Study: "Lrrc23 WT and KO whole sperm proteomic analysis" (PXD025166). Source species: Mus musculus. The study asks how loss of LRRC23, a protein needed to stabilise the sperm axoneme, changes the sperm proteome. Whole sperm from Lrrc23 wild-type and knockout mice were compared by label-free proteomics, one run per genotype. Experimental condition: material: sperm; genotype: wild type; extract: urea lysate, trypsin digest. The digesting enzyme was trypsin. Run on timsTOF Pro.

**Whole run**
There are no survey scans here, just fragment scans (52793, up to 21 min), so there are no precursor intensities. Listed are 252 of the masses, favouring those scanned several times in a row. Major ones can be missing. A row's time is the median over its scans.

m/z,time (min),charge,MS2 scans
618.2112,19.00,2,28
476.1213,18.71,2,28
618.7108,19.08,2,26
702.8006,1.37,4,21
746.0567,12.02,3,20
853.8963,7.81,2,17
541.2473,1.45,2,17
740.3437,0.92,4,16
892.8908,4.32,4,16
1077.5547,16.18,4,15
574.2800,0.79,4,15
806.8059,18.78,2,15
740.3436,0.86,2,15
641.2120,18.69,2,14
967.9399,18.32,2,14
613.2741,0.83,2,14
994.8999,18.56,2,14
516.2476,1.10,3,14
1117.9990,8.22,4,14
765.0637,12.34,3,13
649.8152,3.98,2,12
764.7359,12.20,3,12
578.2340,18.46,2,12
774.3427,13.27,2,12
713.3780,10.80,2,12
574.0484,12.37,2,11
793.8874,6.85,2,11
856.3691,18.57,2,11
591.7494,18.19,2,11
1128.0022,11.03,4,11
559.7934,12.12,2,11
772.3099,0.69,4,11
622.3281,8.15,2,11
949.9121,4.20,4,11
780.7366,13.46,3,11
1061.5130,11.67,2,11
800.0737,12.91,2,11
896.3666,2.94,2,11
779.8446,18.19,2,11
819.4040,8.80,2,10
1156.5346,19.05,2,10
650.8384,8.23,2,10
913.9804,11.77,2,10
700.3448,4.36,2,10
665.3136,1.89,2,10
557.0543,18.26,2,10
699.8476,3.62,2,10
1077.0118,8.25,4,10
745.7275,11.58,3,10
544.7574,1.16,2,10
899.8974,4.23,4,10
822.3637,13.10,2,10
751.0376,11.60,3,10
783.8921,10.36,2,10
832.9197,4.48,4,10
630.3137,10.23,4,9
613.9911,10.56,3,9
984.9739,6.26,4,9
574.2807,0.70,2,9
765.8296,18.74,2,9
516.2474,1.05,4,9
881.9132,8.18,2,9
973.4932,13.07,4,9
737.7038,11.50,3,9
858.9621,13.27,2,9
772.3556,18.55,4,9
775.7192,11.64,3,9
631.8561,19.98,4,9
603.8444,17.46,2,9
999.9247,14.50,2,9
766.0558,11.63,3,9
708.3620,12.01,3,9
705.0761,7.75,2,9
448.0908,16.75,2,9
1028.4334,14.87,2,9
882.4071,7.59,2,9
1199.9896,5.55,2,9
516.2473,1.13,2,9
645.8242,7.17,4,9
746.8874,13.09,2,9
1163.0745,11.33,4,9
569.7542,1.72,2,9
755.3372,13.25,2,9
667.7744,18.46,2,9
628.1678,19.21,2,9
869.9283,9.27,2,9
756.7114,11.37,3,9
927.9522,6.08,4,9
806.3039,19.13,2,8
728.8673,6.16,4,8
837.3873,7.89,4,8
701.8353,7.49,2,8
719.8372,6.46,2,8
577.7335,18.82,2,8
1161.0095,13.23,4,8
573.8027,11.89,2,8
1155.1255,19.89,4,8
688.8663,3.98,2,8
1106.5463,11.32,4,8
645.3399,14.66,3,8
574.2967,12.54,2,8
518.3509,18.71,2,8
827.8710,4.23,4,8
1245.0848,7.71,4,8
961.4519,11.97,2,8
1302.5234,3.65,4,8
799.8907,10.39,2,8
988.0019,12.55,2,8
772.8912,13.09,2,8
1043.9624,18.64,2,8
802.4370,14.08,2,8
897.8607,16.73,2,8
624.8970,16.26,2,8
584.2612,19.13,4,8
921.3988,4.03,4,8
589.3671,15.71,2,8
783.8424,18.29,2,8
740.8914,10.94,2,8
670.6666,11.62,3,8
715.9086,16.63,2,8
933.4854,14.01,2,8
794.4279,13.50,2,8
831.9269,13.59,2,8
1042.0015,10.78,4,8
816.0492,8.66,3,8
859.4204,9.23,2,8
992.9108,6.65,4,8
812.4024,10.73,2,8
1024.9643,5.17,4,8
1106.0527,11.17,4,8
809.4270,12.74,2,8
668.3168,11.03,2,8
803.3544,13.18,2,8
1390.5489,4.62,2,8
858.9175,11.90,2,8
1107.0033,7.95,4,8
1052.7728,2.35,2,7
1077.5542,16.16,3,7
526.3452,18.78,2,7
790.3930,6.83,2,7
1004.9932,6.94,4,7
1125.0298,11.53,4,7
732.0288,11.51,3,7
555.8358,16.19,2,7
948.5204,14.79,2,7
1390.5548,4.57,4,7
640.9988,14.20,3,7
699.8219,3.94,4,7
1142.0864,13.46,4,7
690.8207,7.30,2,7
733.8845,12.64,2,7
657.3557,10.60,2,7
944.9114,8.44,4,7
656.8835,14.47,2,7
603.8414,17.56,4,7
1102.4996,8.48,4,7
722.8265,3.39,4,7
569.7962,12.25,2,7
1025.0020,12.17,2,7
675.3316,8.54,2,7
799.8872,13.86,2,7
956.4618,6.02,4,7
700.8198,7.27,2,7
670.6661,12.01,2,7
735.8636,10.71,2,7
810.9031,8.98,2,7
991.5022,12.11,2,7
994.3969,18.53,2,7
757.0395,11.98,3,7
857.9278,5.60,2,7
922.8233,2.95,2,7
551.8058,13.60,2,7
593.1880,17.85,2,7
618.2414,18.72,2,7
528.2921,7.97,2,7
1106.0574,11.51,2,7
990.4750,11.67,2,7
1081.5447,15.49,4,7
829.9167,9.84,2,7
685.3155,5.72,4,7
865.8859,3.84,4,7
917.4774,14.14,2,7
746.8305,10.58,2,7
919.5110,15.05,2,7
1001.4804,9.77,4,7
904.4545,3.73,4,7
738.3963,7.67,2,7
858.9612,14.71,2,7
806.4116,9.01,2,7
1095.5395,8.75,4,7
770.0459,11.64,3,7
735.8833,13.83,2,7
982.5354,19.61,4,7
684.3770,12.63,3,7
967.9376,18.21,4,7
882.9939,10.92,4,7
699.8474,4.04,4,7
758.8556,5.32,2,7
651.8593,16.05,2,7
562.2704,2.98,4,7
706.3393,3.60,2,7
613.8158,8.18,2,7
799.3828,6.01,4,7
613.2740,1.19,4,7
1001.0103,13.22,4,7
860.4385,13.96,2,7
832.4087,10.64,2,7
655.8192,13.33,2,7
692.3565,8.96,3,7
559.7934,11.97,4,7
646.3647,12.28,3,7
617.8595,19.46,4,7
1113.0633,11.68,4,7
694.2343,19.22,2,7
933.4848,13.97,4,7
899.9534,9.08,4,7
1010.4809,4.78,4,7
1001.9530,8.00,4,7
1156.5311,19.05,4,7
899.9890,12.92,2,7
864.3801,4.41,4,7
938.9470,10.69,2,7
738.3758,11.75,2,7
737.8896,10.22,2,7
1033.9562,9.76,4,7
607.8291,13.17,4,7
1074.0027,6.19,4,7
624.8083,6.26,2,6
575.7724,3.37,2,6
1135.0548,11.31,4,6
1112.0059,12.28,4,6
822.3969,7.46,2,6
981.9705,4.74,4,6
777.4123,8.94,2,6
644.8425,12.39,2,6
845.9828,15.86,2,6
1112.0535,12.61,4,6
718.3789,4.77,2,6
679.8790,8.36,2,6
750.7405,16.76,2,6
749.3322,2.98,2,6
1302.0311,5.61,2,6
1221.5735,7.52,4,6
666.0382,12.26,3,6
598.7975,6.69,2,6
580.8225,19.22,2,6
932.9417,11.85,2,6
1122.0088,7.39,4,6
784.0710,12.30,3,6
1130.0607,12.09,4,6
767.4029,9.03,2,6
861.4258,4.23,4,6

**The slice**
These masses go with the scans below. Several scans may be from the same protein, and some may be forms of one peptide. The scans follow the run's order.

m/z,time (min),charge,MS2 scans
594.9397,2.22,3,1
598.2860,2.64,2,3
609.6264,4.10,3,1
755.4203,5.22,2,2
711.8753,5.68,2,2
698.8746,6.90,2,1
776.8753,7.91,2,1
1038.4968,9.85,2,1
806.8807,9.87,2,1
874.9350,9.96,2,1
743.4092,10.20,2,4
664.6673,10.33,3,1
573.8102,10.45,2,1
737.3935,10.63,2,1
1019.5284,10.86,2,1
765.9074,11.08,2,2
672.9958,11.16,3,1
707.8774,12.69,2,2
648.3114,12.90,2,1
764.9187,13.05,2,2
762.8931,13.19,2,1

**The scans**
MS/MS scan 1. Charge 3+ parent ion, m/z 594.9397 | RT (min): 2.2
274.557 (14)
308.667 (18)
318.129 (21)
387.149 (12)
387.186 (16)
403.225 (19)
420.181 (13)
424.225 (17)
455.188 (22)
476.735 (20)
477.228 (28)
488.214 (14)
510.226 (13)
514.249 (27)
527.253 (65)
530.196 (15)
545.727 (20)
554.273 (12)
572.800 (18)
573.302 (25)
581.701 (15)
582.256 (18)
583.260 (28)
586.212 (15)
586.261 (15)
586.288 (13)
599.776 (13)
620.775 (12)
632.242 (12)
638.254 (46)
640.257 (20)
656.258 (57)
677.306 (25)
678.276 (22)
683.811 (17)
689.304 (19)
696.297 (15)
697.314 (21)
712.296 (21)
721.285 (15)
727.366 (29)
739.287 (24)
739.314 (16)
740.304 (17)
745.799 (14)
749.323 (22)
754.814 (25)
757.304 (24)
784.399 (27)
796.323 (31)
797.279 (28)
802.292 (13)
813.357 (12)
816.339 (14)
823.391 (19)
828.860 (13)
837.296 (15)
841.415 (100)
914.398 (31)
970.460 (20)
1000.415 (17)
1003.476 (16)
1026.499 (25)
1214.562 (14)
Fragment ions: {"y5": 527.253, "y7": 727.366, "y8": 784.399, "y9": 841.415, "y11": 1026.499, "y13": 1214.562, "b4": 455.188, "b6": 656.258, "b7": 757.304, "b14^2": 697.314, "b15^2": 754.814, "y5-17": 510.226, "y9-18": 823.391, "b6-18": 638.254, "b7-18": 739.287, "b8-18": 796.323, "b15-18^2": 745.799, "int(STE)": 318.129}
Call: HSTENSTGQGGSLHDAGK (confident, 99%)
Protein: Ubiquilin-3 (Ubqln3, Q8C5U9)

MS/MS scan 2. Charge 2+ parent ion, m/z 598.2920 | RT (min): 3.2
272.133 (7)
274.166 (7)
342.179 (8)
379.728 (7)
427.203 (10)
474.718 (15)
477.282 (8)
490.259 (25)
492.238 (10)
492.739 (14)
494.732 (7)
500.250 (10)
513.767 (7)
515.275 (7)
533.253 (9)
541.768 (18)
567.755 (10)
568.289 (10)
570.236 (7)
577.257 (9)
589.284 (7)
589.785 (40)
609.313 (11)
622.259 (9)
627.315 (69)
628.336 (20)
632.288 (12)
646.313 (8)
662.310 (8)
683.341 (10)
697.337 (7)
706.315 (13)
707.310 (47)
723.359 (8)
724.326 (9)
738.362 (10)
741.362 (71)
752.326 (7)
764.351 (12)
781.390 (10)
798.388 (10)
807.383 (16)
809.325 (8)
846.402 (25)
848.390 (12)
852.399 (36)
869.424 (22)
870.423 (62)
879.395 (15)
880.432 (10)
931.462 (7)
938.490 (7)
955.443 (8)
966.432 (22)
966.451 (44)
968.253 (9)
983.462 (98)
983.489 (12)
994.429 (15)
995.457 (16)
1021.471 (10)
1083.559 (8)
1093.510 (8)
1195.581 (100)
Fragment ions: {"y4": 490.259, "y5": 627.315, "y6": 741.362, "y7": 869.424, "y8": 983.462, "y8^2": 492.238, "y9^2": 541.768, "b6": 706.315, "b7": 807.383, "b9": 1021.471, "y2-18": 272.133, "y5-18": 609.313, "y6-18": 723.359, "y6-17": 724.326, "y7-17": 852.399, "y8-17": 966.432, "y9-17^2": 533.253, "prec-18^2": 589.284, "prec-17^2": 589.785, "prec": 1195.581, "int(VNQ)": 342.179}
Call: (+42.01)-AVNQNHTVDR (confident, 99%)
Protein: Postacrosomal sheath WW domain-binding protein (Wbp2nl, Q9D529)

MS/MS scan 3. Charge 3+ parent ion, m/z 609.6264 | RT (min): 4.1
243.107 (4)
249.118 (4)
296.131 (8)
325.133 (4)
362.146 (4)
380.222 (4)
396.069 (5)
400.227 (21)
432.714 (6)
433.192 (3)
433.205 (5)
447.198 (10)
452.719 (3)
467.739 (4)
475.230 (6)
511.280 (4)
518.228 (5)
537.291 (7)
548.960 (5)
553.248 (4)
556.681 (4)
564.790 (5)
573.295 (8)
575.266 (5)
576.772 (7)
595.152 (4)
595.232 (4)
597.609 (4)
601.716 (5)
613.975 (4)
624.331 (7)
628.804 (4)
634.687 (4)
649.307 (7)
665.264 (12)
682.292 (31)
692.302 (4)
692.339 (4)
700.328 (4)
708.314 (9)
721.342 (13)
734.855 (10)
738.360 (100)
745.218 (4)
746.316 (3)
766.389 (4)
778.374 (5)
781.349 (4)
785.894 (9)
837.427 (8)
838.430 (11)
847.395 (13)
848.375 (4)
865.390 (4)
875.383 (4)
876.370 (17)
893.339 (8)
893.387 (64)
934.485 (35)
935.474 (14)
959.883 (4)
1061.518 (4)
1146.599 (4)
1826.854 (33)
Fragment ions: {"y3": 400.227, "y4": 537.291, "y5": 624.331, "y6": 738.360, "y7": 837.427, "y8": 934.485, "y8^2": 467.739, "y10^2": 573.295, "y13^2": 734.855, "b5": 553.248, "b6": 682.292, "b8": 893.387, "b8^2": 447.198, "y6-17": 721.342, "y10-17^2": 564.790, "y11-18^2": 628.804, "b8-18": 875.383, "b8-17": 876.370, "a8": 865.390, "prec": 1826.854}
Call: WATHGEPNPVNSHPQR (confident, 99%)
Protein: Glutamine--fructose-6-phosphate aminotransferase [isomerizing] 1 (Gfpt1, P47856)

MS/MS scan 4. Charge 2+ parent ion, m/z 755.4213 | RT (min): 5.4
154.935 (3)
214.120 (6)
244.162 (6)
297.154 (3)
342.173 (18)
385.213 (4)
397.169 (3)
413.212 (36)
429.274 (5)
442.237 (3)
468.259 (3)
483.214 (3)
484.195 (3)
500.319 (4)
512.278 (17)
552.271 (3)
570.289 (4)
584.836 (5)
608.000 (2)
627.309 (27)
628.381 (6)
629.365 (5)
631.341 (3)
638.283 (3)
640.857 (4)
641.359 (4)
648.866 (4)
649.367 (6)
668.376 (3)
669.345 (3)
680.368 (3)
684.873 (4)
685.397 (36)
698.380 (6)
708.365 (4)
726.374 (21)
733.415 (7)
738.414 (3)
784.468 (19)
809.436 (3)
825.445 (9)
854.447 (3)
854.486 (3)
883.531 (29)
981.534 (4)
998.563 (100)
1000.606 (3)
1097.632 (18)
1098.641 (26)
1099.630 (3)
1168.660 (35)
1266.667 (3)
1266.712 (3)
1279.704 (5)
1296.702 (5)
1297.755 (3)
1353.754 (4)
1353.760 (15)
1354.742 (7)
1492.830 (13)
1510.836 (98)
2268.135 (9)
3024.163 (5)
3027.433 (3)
Fragment ions: {"y2": 244.162, "y4": 429.274, "y5": 500.319, "y6": 628.381, "y7": 685.397, "y8": 784.468, "y9": 883.531, "y10": 998.563, "y11": 1097.632, "y12": 1168.660, "y12^2": 584.836, "y13": 1296.702, "y13^2": 648.866, "y14": 1353.754, "b2": 214.120, "b3": 342.173, "b4": 413.212, "b5": 512.278, "b6": 627.309, "b7": 726.374, "b8": 825.445, "b13": 1266.667, "y7-17": 668.376, "y10-17": 981.534, "y13-17": 1279.704, "b7-18": 708.365, "a7": 698.380}
Call: (+57.02)-VGQAVDVVGQAGKPK (fairly confident, 90%)
Protein: 26S proteasome non-ATPase regulatory subunit 2 (Psmd2, Q8VDM4)

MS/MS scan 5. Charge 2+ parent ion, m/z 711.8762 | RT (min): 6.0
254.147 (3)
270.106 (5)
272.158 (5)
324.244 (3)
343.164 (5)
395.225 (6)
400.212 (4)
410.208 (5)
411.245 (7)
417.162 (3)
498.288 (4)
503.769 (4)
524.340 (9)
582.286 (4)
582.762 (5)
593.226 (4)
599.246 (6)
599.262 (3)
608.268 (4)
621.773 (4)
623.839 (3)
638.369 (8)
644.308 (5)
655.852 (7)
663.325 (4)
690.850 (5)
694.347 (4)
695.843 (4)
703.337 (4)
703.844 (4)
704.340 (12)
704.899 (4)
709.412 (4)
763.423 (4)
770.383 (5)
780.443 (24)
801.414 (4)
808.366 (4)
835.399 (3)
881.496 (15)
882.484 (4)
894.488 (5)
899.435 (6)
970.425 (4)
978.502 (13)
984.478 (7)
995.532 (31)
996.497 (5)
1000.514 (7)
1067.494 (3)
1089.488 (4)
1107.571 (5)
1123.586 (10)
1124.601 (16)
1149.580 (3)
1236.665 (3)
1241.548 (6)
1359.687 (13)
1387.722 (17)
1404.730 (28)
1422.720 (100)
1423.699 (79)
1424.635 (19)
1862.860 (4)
Fragment ions: {"y3": 411.245, "y4": 524.340, "y5": 638.369, "y6": 709.412, "y7": 780.443, "y8": 881.496, "y9": 995.532, "y10": 1123.586, "y11": 1236.665, "b8": 899.435, "b10": 1149.580, "y7-17": 763.423, "y9-17": 978.502, "b3-18": 410.208, "a2": 272.158, "a3": 400.212}
Call: (+57.02)-ELQNTAANLHVR (tentative, 60%); or E(+57.02)LQNTAANLHVR (doubtful, 25%)
These differ only in where the modification sits.
Protein: Secretory carrier-associated membrane protein 2 (Scamp2, Q9ERN0)

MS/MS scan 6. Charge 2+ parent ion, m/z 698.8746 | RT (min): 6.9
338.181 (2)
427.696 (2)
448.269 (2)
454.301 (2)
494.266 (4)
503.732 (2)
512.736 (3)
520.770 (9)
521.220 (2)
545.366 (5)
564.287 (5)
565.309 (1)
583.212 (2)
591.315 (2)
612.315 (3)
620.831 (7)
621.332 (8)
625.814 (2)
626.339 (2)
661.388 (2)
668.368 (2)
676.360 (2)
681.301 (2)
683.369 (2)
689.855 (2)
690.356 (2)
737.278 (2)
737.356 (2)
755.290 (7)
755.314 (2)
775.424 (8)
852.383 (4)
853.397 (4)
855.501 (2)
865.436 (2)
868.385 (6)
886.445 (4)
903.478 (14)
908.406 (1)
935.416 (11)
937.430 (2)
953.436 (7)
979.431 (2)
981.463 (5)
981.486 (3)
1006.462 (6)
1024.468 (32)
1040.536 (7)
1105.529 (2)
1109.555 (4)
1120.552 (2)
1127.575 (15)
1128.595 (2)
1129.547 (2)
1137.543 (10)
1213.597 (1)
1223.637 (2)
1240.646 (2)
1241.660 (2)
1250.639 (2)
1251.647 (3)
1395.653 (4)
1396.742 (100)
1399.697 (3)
Fragment ions: {"y5": 545.366, "y7": 775.424, "y8": 903.478, "y9": 1040.536, "y9^2": 520.770, "y10": 1127.575, "y10^2": 564.287, "y11": 1240.646, "y11^2": 620.831, "b4": 494.266, "b6": 737.356, "b7": 852.383, "b8": 953.436, "b9": 1024.468, "b9^2": 512.736, "b10": 1137.543, "b11": 1250.639, "b11^2": 625.814, "y8-17": 886.445, "y10-18": 1109.555, "y11-17": 1223.637, "y11-17^2": 612.315, "b8-18": 935.416, "b9-18": 1006.462, "b9-18^2": 503.732, "prec-17^2": 690.356, "prec": 1396.742, "int(LSH)": 338.181, "y11^2 M+1": 621.332, "y11 M+1": 1241.660, "b11 M+1": 1251.647}
Call: (+57.02)-VLSHQDDTALLK (leaning, 75%)
Protein: Cullin-5 (Cul5, Q9D5V5), if the peptide is right

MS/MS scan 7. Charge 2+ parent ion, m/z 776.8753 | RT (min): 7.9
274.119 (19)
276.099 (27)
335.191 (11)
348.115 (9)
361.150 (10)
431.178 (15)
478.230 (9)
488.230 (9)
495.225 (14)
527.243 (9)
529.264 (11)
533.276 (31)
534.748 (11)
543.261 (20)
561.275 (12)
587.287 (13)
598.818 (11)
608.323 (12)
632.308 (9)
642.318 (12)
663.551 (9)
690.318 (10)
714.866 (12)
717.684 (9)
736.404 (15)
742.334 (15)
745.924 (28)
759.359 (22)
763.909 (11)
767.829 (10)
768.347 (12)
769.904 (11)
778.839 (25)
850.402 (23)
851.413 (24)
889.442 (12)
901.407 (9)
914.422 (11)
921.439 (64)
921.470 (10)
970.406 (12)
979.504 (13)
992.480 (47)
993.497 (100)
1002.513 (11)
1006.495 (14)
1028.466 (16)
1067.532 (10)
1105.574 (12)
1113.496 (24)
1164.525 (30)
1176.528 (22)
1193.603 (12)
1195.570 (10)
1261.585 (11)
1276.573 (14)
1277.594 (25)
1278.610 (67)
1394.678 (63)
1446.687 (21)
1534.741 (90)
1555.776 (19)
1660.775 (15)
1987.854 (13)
Fragment ions: {"y3": 335.191, "y4": 495.225, "y7": 850.402, "y8": 921.439, "y9": 992.480, "y10": 1105.574, "b2": 274.119, "b3": 361.150, "b5": 561.275, "b6": 632.308, "y9-17^2": 488.230, "b5-18": 543.261, "a5": 533.276}
Call: C(+57.02)LSSLAAQNIC(+57.02)TSK (confident, 99%)
Protein: PAS domain-containing serine/threonine-protein kinase (Pask, Q8CEE6)

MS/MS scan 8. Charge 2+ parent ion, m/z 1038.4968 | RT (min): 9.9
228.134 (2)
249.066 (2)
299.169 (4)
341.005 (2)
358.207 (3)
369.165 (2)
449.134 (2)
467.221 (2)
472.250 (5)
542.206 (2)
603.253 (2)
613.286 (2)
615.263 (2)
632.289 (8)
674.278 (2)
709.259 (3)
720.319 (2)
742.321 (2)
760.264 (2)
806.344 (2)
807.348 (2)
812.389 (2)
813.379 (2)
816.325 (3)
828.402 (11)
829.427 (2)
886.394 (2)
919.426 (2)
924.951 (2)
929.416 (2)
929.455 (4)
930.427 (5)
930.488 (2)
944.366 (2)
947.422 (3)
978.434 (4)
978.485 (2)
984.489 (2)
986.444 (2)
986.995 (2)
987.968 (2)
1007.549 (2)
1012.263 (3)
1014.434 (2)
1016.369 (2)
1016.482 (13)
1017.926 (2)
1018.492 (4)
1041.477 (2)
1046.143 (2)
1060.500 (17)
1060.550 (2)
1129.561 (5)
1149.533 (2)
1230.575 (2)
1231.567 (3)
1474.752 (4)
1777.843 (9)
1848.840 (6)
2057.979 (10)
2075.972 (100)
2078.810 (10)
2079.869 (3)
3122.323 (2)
Fragment ions: {"y3": 358.207, "y4": 472.250, "y5": 632.289, "y7": 828.402, "y8": 929.455, "y9": 1016.482, "y10": 1129.561, "y17": 1777.843, "y18": 1848.840, "b2": 228.134, "b3": 299.169, "b6": 603.253, "b10": 947.422, "b11": 1060.500, "y5-17": 615.263, "b9-18": 816.325, "b10-18": 929.416, "b13-18": 1230.575, "a10": 919.426, "prec": 2075.972}
Call: (+57.02)-GLASGC(+57.02)SGSLLSTPVC(+57.02)NPNK (leaning, 70%)
Protein: PAS domain-containing serine/threonine-protein kinase (Pask, Q8CEE6), if the peptide is right

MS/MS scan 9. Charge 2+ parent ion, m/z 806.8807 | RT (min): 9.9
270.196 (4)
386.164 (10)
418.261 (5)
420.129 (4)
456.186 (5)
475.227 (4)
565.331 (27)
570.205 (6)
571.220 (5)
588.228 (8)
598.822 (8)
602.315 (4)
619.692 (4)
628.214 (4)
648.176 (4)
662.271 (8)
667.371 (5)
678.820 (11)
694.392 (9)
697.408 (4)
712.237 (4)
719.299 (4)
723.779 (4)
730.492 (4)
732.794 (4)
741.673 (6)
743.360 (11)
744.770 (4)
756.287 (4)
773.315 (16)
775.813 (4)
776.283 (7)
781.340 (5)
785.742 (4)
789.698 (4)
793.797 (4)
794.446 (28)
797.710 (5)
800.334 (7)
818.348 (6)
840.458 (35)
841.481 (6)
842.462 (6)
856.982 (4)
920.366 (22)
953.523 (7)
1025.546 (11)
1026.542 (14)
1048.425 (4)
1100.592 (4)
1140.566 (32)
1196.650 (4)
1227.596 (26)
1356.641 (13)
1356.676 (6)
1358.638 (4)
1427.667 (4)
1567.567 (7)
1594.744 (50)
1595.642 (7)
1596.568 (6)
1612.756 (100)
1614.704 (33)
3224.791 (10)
Fragment ions: {"y4": 418.261, "y5": 565.331, "y7": 840.458, "y9": 1025.546, "y10": 1140.566, "y11": 1227.596, "y12": 1356.641, "y12^2": 678.820, "y13": 1427.667, "b4": 386.164, "b6": 588.228, "b8": 773.315, "b9": 920.366, "b10": 1048.425, "b6-18": 570.205, "b8-17": 756.287, "prec": 1612.756}
Call: (+57.02)-AGAESDGQFQFTGIK (leaning, 65%)
Protein: ATP synthase F(0) complex subunit k, mitochondrial (Atp5mk, Q78IK2), if the peptide is right

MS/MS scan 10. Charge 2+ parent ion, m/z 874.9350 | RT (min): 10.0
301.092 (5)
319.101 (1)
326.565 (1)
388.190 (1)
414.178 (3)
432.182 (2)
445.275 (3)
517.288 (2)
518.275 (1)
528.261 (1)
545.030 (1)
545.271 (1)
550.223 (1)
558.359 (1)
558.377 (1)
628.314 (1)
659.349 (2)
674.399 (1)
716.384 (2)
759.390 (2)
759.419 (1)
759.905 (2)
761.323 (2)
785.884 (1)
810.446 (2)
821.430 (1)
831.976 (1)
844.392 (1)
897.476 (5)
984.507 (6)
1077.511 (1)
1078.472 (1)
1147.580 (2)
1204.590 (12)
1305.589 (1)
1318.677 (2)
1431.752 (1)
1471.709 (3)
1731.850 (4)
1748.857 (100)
Fragment ions: {"y4": 445.275, "y5": 558.359, "y7": 810.446, "y8": 897.476, "y9": 984.507, "y10": 1147.580, "y11": 1204.590, "y12^2": 659.349, "y14^2": 759.390, "b3": 319.101, "b5": 545.271, "b3-18": 301.092, "b4-18": 414.178, "prec": 1748.857}
Call: AC(+57.02)SLLGYSSHDLIGQK (confident, 99%)
Protein: PAS domain-containing serine/threonine-protein kinase (Pask, Q8CEE6)

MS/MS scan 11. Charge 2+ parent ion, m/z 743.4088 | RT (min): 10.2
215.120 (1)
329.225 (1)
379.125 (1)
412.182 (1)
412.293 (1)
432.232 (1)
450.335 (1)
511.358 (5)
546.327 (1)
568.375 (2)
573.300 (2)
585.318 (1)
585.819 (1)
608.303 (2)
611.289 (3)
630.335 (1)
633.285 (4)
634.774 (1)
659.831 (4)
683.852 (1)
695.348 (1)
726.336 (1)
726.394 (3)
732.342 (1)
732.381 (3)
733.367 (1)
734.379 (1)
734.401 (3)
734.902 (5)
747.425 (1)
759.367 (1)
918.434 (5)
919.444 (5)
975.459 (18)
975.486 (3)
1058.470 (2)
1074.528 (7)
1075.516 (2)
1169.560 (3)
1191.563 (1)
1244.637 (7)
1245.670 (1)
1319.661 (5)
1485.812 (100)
Fragment ions: {"y5": 633.285, "y7": 918.434, "y8": 975.459, "y9": 1074.528, "y11": 1244.637, "b4": 412.293, "b5": 511.358, "b6": 568.375, "y10-18^2": 585.318, "prec-18^2": 734.401, "prec-17^2": 734.902, "prec": 1485.812, "y10-18^2 M+1": 585.819, "y7 M+1": 919.444}
Call: KLGLVGWVQNTDR (fairly confident, 90%)
Protein: Acylphosphatase-1 (Acyp1, P56376)

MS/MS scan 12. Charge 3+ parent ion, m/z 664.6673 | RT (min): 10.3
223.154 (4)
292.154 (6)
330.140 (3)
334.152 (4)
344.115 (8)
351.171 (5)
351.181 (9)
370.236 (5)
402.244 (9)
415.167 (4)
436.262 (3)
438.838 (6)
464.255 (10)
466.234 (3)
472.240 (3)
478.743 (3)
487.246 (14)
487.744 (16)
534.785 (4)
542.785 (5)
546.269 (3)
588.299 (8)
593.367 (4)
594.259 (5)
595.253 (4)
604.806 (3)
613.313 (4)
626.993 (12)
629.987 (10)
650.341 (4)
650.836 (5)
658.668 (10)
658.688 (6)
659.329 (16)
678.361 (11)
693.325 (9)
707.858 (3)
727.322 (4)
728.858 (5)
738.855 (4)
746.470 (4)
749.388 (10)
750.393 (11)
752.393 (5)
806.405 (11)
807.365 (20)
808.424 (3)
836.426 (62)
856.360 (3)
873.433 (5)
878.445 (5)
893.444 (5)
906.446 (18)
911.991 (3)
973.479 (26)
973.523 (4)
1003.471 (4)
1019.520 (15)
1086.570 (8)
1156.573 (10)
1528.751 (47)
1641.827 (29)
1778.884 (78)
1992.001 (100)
Fragment ions: {"y4": 402.244, "y6": 678.361, "y7": 749.388, "y8": 836.426, "y9": 973.479, "y9^2": 487.246, "y10": 1086.570, "y12^2": 650.341, "y13^2": 707.858, "y14": 1528.751, "y15": 1641.827, "y16": 1778.884, "b3": 351.181, "b4": 464.255, "b6": 693.325, "b7": 807.365, "b8": 906.446, "b9": 1019.520, "b10": 1156.573, "y10-18^2": 534.785, "b3-17": 334.152, "b11-18^2": 613.313, "a4": 436.262, "a8": 878.445, "prec-18^3": 658.668, "prec": 1992.001, "y9^2 M+1": 487.744}
Call: NVHINDNVLHSAFEVGAR (confident, 99%)
Protein: GDP-L-fucose synthase (Gfus, P23591)

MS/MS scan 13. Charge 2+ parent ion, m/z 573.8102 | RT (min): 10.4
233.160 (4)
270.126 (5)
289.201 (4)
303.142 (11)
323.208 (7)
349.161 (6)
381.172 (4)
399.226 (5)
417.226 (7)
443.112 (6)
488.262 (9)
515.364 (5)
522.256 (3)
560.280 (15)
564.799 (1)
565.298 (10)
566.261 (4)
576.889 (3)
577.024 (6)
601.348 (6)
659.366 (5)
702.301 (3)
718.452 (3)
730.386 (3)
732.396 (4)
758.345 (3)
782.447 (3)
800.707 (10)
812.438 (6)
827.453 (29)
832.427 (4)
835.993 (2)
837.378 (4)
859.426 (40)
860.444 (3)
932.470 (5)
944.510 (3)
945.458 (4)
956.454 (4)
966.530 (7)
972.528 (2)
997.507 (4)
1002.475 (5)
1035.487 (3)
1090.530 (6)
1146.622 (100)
Fragment ions: {"y5": 659.366, "y7": 827.453, "b3": 417.226, "b4": 488.262, "b5": 601.348, "b6": 730.386, "b7": 859.426, "b8": 972.528, "y8-17": 966.530, "b2-17": 303.142, "prec-17^2": 565.298, "prec": 1146.622}
Call: YRPALEELR (fairly confident, 90%)
Protein: 26S proteasome non-ATPase regulatory subunit 2 (Psmd2, Q8VDM4)

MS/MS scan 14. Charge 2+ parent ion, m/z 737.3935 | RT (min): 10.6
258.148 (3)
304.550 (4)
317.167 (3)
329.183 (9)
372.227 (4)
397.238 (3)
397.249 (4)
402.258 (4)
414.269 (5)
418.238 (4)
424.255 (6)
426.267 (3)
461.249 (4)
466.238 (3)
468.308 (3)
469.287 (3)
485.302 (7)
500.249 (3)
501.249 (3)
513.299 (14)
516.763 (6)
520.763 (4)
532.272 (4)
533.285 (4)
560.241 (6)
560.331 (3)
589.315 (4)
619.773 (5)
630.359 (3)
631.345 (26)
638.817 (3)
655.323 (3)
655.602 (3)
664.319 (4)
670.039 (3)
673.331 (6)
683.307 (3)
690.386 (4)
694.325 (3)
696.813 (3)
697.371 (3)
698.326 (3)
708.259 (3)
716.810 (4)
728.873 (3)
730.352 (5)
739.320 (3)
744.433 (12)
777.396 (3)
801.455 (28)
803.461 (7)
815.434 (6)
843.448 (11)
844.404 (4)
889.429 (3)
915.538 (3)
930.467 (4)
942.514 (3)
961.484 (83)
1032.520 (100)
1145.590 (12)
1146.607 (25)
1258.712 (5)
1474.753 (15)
Fragment ions: {"y4": 418.238, "y6": 631.345, "y7": 744.433, "y8": 801.455, "y9": 961.484, "y10": 1032.520, "y10^2": 516.763, "b4": 329.183, "b6": 513.299, "b7": 673.331, "b8": 730.352, "b10": 942.514, "b5-18": 424.255, "b7-18": 655.323, "a6": 485.302, "prec-17^2": 728.873}
Call: SGALLAC(+57.02)GIVNSGVR (confident, 99%)
Protein: 26S proteasome non-ATPase regulatory subunit 2 (Psmd2, Q8VDM4)

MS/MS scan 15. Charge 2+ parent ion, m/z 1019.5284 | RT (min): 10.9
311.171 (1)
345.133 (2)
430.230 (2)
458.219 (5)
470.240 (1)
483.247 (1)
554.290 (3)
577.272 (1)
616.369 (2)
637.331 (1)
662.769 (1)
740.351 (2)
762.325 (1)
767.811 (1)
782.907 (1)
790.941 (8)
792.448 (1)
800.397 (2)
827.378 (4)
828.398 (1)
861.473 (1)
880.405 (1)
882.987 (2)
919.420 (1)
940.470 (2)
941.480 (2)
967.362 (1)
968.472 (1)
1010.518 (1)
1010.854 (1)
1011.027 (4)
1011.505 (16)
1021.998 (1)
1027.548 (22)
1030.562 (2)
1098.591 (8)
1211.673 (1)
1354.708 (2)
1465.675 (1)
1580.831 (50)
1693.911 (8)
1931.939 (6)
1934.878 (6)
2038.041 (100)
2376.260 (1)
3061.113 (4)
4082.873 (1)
Fragment ions: {"y5": 616.369, "y9": 1027.548, "y10": 1098.591, "y11": 1211.673, "y15": 1580.831, "y16": 1693.911, "y17^2": 882.987, "b4": 345.133, "b5": 458.219, "b8": 740.351, "b9": 827.378, "b10": 940.470, "b11": 1011.505, "a5": 430.230, "prec-18^2": 1010.518, "prec-17^2": 1011.027, "prec": 2038.041, "int(PQGSLA)": 554.290}
Call: SGEALPQGSLAPAQDSQLIR (fairly confident, 90%)
Protein: Ubiquilin-3 (Ubqln3, Q8C5U9)

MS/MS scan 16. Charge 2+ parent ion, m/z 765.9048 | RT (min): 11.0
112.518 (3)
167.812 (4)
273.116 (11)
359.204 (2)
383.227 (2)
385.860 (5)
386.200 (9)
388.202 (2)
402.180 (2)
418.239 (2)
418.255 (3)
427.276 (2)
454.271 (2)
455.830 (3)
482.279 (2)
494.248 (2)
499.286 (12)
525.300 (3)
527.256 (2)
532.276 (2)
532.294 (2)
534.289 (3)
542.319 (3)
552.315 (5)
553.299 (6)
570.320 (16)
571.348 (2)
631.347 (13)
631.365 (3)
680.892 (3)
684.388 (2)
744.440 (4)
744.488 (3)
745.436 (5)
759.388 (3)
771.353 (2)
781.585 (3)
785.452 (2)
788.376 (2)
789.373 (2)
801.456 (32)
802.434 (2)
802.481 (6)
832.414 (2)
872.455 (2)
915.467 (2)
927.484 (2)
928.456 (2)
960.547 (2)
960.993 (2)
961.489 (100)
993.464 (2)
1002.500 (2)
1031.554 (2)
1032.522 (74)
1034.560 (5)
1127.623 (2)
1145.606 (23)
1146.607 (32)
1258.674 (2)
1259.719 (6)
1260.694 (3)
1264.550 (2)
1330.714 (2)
Against scan 14, this peptide measures about 57.02 Da heavier. The peaks in common include scan 14's y4, y6, y7, y8, y9 and y10. Shifted by that mass: that scan's b4 to 386.200, b6 to 570.320.
Fragment ions: {"y4": 418.239, "y5": 532.276, "y6": 631.347, "y7": 744.440, "y8": 801.456, "y9": 961.489, "y10": 1032.522, "y11": 1145.606, "y12": 1258.674, "b3": 273.116, "b4": 386.200, "b5": 499.286, "b6": 570.320, "b6-18": 552.315, "int(LAC(+57.02)G)": 402.180, "y11 M+1": 1146.607}
Call: (+57.02)-SGALLAC(+57.02)GIVNSGVR (leaning, 65%)
Protein: 26S proteasome non-ATPase regulatory subunit 2 (Psmd2, Q8VDM4), if the peptide is right

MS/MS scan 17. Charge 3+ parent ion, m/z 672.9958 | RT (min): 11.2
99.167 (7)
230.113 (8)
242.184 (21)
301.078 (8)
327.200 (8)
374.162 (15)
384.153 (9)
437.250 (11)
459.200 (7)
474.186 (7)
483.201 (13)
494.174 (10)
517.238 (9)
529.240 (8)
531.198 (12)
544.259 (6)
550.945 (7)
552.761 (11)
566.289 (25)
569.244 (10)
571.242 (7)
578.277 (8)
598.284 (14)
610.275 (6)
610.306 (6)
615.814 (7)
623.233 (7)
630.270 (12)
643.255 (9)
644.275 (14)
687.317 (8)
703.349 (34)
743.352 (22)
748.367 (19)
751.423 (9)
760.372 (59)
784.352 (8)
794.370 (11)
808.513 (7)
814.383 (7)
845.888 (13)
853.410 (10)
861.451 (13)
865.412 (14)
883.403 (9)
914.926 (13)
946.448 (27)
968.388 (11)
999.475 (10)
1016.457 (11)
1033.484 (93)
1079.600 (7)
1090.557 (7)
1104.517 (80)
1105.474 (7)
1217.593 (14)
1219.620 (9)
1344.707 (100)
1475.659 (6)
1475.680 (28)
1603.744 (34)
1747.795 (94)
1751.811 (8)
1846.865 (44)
Fragment ions: {"y3": 437.250, "y4": 566.289, "y5": 703.349, "y6": 760.372, "y7": 946.448, "y8": 1033.484, "y8^2": 517.238, "y9": 1104.517, "y9^2": 552.761, "y10": 1217.593, "y12": 1475.680, "y13": 1603.744, "y14^2": 845.888, "y15": 1747.795, "y16": 1846.865, "b3": 327.200, "y6-17": 743.352, "y8-17": 1016.457, "y16-18^2": 914.926, "a2": 242.184, "int(HEYV)": 529.240}
Call: (+57.02)-LVGSQEELASWGHEYVR (fairly confident, 85%)
Protein: 26S proteasome non-ATPase regulatory subunit 2 (Psmd2, Q8VDM4)

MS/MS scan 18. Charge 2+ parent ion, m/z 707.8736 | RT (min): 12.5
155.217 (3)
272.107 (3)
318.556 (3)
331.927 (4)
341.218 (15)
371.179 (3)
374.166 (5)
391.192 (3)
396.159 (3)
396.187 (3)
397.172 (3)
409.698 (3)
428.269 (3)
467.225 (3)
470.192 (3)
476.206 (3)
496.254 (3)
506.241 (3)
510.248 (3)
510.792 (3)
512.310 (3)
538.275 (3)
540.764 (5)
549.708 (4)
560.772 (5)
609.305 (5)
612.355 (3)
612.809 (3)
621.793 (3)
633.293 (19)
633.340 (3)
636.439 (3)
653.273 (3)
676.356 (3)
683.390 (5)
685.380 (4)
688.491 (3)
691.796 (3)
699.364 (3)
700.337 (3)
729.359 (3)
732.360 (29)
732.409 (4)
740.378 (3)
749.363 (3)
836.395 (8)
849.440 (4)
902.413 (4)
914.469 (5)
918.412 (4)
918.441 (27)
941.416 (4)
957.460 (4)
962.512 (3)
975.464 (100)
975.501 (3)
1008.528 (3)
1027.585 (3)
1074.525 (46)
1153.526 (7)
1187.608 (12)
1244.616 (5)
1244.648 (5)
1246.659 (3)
Against scan 11, this peptide measures about 71.07 Da lighter. Recurring here: scan 11's y5, y7, y8, y9 and y11. Shifted by that mass: scan 11's b4 to 341.218 (b3 here).
Fragment ions: {"y3": 391.192, "y5": 633.293, "y6": 732.360, "y7": 918.441, "y8": 975.464, "y9": 1074.525, "y10": 1187.608, "y11": 1244.648, "b3": 341.218, "b6": 683.390, "y3-17": 374.166, "y8-18": 957.460, "prec-17^2": 699.364}
Call: (+57.02)-LGLVGWVQNTDR (fairly confident, 90%)
Protein: Acylphosphatase-1 (Acyp1, P56376)

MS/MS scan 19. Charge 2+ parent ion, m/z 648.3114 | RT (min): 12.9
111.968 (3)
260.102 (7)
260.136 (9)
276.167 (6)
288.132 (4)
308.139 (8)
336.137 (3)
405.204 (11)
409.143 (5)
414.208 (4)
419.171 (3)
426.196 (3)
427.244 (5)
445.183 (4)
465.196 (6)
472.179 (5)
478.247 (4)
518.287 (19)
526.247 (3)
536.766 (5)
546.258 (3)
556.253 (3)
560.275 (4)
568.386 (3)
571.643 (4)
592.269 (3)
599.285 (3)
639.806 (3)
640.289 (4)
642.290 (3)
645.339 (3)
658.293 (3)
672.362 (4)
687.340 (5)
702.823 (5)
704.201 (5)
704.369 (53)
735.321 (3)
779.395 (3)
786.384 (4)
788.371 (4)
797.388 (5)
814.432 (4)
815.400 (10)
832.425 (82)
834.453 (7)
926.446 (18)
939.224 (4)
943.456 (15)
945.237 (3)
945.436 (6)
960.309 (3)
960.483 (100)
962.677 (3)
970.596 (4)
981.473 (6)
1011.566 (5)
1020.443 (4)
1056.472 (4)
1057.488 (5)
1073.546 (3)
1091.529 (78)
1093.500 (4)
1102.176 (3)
Fragment ions: {"y2": 276.167, "y3": 405.204, "y4": 518.287, "y5": 704.369, "y6": 832.425, "y7": 960.483, "y8": 1091.529, "y8^2": 546.258, "b2": 336.137, "b7": 1020.443, "y5-17": 687.340, "y6-18": 814.432, "y6-17": 815.400, "y7-17": 943.456, "a2": 308.139, "prec-17^2": 639.806, "int(MQ)": 260.102}
Call: (+57.02)-FMQQWLETR (fairly confident, 85%)
Protein: Acylphosphatase-1 (Acyp1, P56376)

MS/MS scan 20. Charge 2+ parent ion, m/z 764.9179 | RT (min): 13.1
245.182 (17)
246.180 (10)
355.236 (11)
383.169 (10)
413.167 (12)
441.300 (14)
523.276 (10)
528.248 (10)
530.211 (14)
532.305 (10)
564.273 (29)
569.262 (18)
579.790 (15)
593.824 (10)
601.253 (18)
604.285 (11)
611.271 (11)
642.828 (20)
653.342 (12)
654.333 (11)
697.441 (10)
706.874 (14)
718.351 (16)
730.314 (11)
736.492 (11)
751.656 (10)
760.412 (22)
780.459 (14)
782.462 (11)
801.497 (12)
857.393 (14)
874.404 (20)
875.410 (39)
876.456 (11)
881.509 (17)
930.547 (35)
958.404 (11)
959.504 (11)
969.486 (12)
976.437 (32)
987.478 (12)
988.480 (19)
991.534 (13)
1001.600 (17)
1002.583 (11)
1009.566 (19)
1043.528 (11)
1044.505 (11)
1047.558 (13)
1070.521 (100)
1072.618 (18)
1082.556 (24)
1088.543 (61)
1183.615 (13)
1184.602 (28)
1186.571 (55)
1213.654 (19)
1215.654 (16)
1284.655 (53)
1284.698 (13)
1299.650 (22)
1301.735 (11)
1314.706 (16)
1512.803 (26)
Fragment ions: {"y2": 245.182, "y4": 441.300, "y7": 780.459, "y8": 881.509, "y9": 1009.566, "y11": 1213.654, "y12": 1314.706, "b9": 987.478, "b10": 1088.543, "b12": 1284.655, "b12^2": 642.828, "b9-18": 969.486, "b10-18": 1070.521}
Call: TITGFQTHTTPVLL (confident, 99%)
Protein: 26S proteasome non-ATPase regulatory subunit 2 (Psmd2, Q8VDM4)

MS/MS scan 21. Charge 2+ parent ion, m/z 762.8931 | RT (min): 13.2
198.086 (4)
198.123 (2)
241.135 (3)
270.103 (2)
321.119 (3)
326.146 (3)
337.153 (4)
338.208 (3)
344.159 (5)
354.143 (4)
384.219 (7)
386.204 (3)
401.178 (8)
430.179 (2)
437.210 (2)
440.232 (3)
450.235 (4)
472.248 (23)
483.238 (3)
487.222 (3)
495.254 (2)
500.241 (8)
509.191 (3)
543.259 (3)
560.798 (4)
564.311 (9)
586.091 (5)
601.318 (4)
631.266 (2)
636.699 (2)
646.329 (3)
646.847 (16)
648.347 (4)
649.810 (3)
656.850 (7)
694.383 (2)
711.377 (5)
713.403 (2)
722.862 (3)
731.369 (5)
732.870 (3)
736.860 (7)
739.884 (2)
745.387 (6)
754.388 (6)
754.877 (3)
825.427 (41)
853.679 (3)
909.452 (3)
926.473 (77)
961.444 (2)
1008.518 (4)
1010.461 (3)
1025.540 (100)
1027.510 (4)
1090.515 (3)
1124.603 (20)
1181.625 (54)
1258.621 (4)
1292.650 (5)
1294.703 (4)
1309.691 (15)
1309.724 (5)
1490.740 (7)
Fragment ions: {"y4": 564.311, "y5": 711.377, "y6": 825.427, "y7": 926.473, "y8": 1025.540, "y9": 1124.603, "y10": 1181.625, "y11": 1309.691, "b3": 344.159, "b4": 401.178, "b5": 500.241, "b10": 1090.515, "y7-17": 909.452, "y8-17": 1008.518, "y11-17": 1292.650, "y11-17^2": 646.847, "b2-18": 198.086, "b3-18": 326.146, "a5": 472.248, "prec-17^2": 754.388, "int(TQGV)": 386.204}
Call: (+57.02)-GTQGVVTNFEIFR (leaning, 70%)
Protein: Eukaryotic translation initiation factor 3 subunit B (Eif3b, Q8JZQ9), if the peptide is right

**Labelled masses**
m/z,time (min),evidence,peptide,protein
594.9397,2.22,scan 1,HSTENSTGQGGSLHDAGK,Ubqln3
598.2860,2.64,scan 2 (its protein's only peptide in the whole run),(+42.01)-AVNQNHTVDR,Wbp2nl (rests on one peptide)
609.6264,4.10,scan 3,WATHGEPNPVNSHPQR,Gfpt1
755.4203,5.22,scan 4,(+57.02)-VGQAVDVVGQAGKPK,Psmd2
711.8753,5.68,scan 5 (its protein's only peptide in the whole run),(+57.02)-ELQNTAANLHVR (site uncertain),Scamp2 (rests on one peptide)
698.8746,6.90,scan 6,(+57.02)-VLSHQDDTALLK (uncertain),"Cul5, if the peptide is right"
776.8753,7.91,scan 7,C(+57.02)LSSLAAQNIC(+57.02)TSK,Pask
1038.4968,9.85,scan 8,(+57.02)-GLASGC(+57.02)SGSLLSTPVC(+57.02)NPNK (uncertain),"Pask, if the peptide is right"
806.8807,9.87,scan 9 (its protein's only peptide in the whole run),(+57.02)-AGAESDGQFQFTGIK (uncertain),"Atp5mk, if the peptide is right (rests on one peptide)"
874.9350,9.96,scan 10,AC(+57.02)SLLGYSSHDLIGQK,Pask
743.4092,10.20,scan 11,KLGLVGWVQNTDR,Acyp1
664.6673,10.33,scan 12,NVHINDNVLHSAFEVGAR,Gfus
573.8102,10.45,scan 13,YRPALEELR,Psmd2
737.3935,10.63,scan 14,SGALLAC(+57.02)GIVNSGVR,Psmd2
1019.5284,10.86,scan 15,SGEALPQGSLAPAQDSQLIR,Ubqln3
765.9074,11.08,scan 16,(+57.02)-SGALLAC(+57.02)GIVNSGVR (uncertain),"Psmd2, if the peptide is right"
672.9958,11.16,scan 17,(+57.02)-LVGSQEELASWGHEYVR,Psmd2
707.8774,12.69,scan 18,(+57.02)-LGLVGWVQNTDR,Acyp1
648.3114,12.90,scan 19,(+57.02)-FMQQWLETR,Acyp1
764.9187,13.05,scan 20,TITGFQTHTTPVLL,Psmd2
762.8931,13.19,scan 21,(+57.02)-GTQGVVTNFEIFR (uncertain),"Eif3b, if the peptide is right"

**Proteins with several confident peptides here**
- Scans 1 and 15: 2 peptides of Ubiquilin-3 (Ubqln3, Q8C5U9). These scans cover residues 4-23 and 418-435 of its 658 residues.
- Scans 4, 13, 14, 17 and 20: 5 peptides of 26S proteasome non-ATPase regulatory subunit 2 (Psmd2, Q8VDM4). These scans cover residues 71-79, 144-160, 442-456 and 846-874 of its 908 residues. Scan 16 may belong here too.
- Scans 7 and 10: 2 peptides of PAS domain-containing serine/threonine-protein kinase (Pask, Q8CEE6). These scans cover residues 70-83 and 149-164 of its 1383 residues. Scan 8 may belong here too.
- Scans 11, 18 and 19: 3 peptides of Acylphosphatase-1 (Acyp1, P56376). These scans cover residues 33-45 and 61-69 of its 99 residues.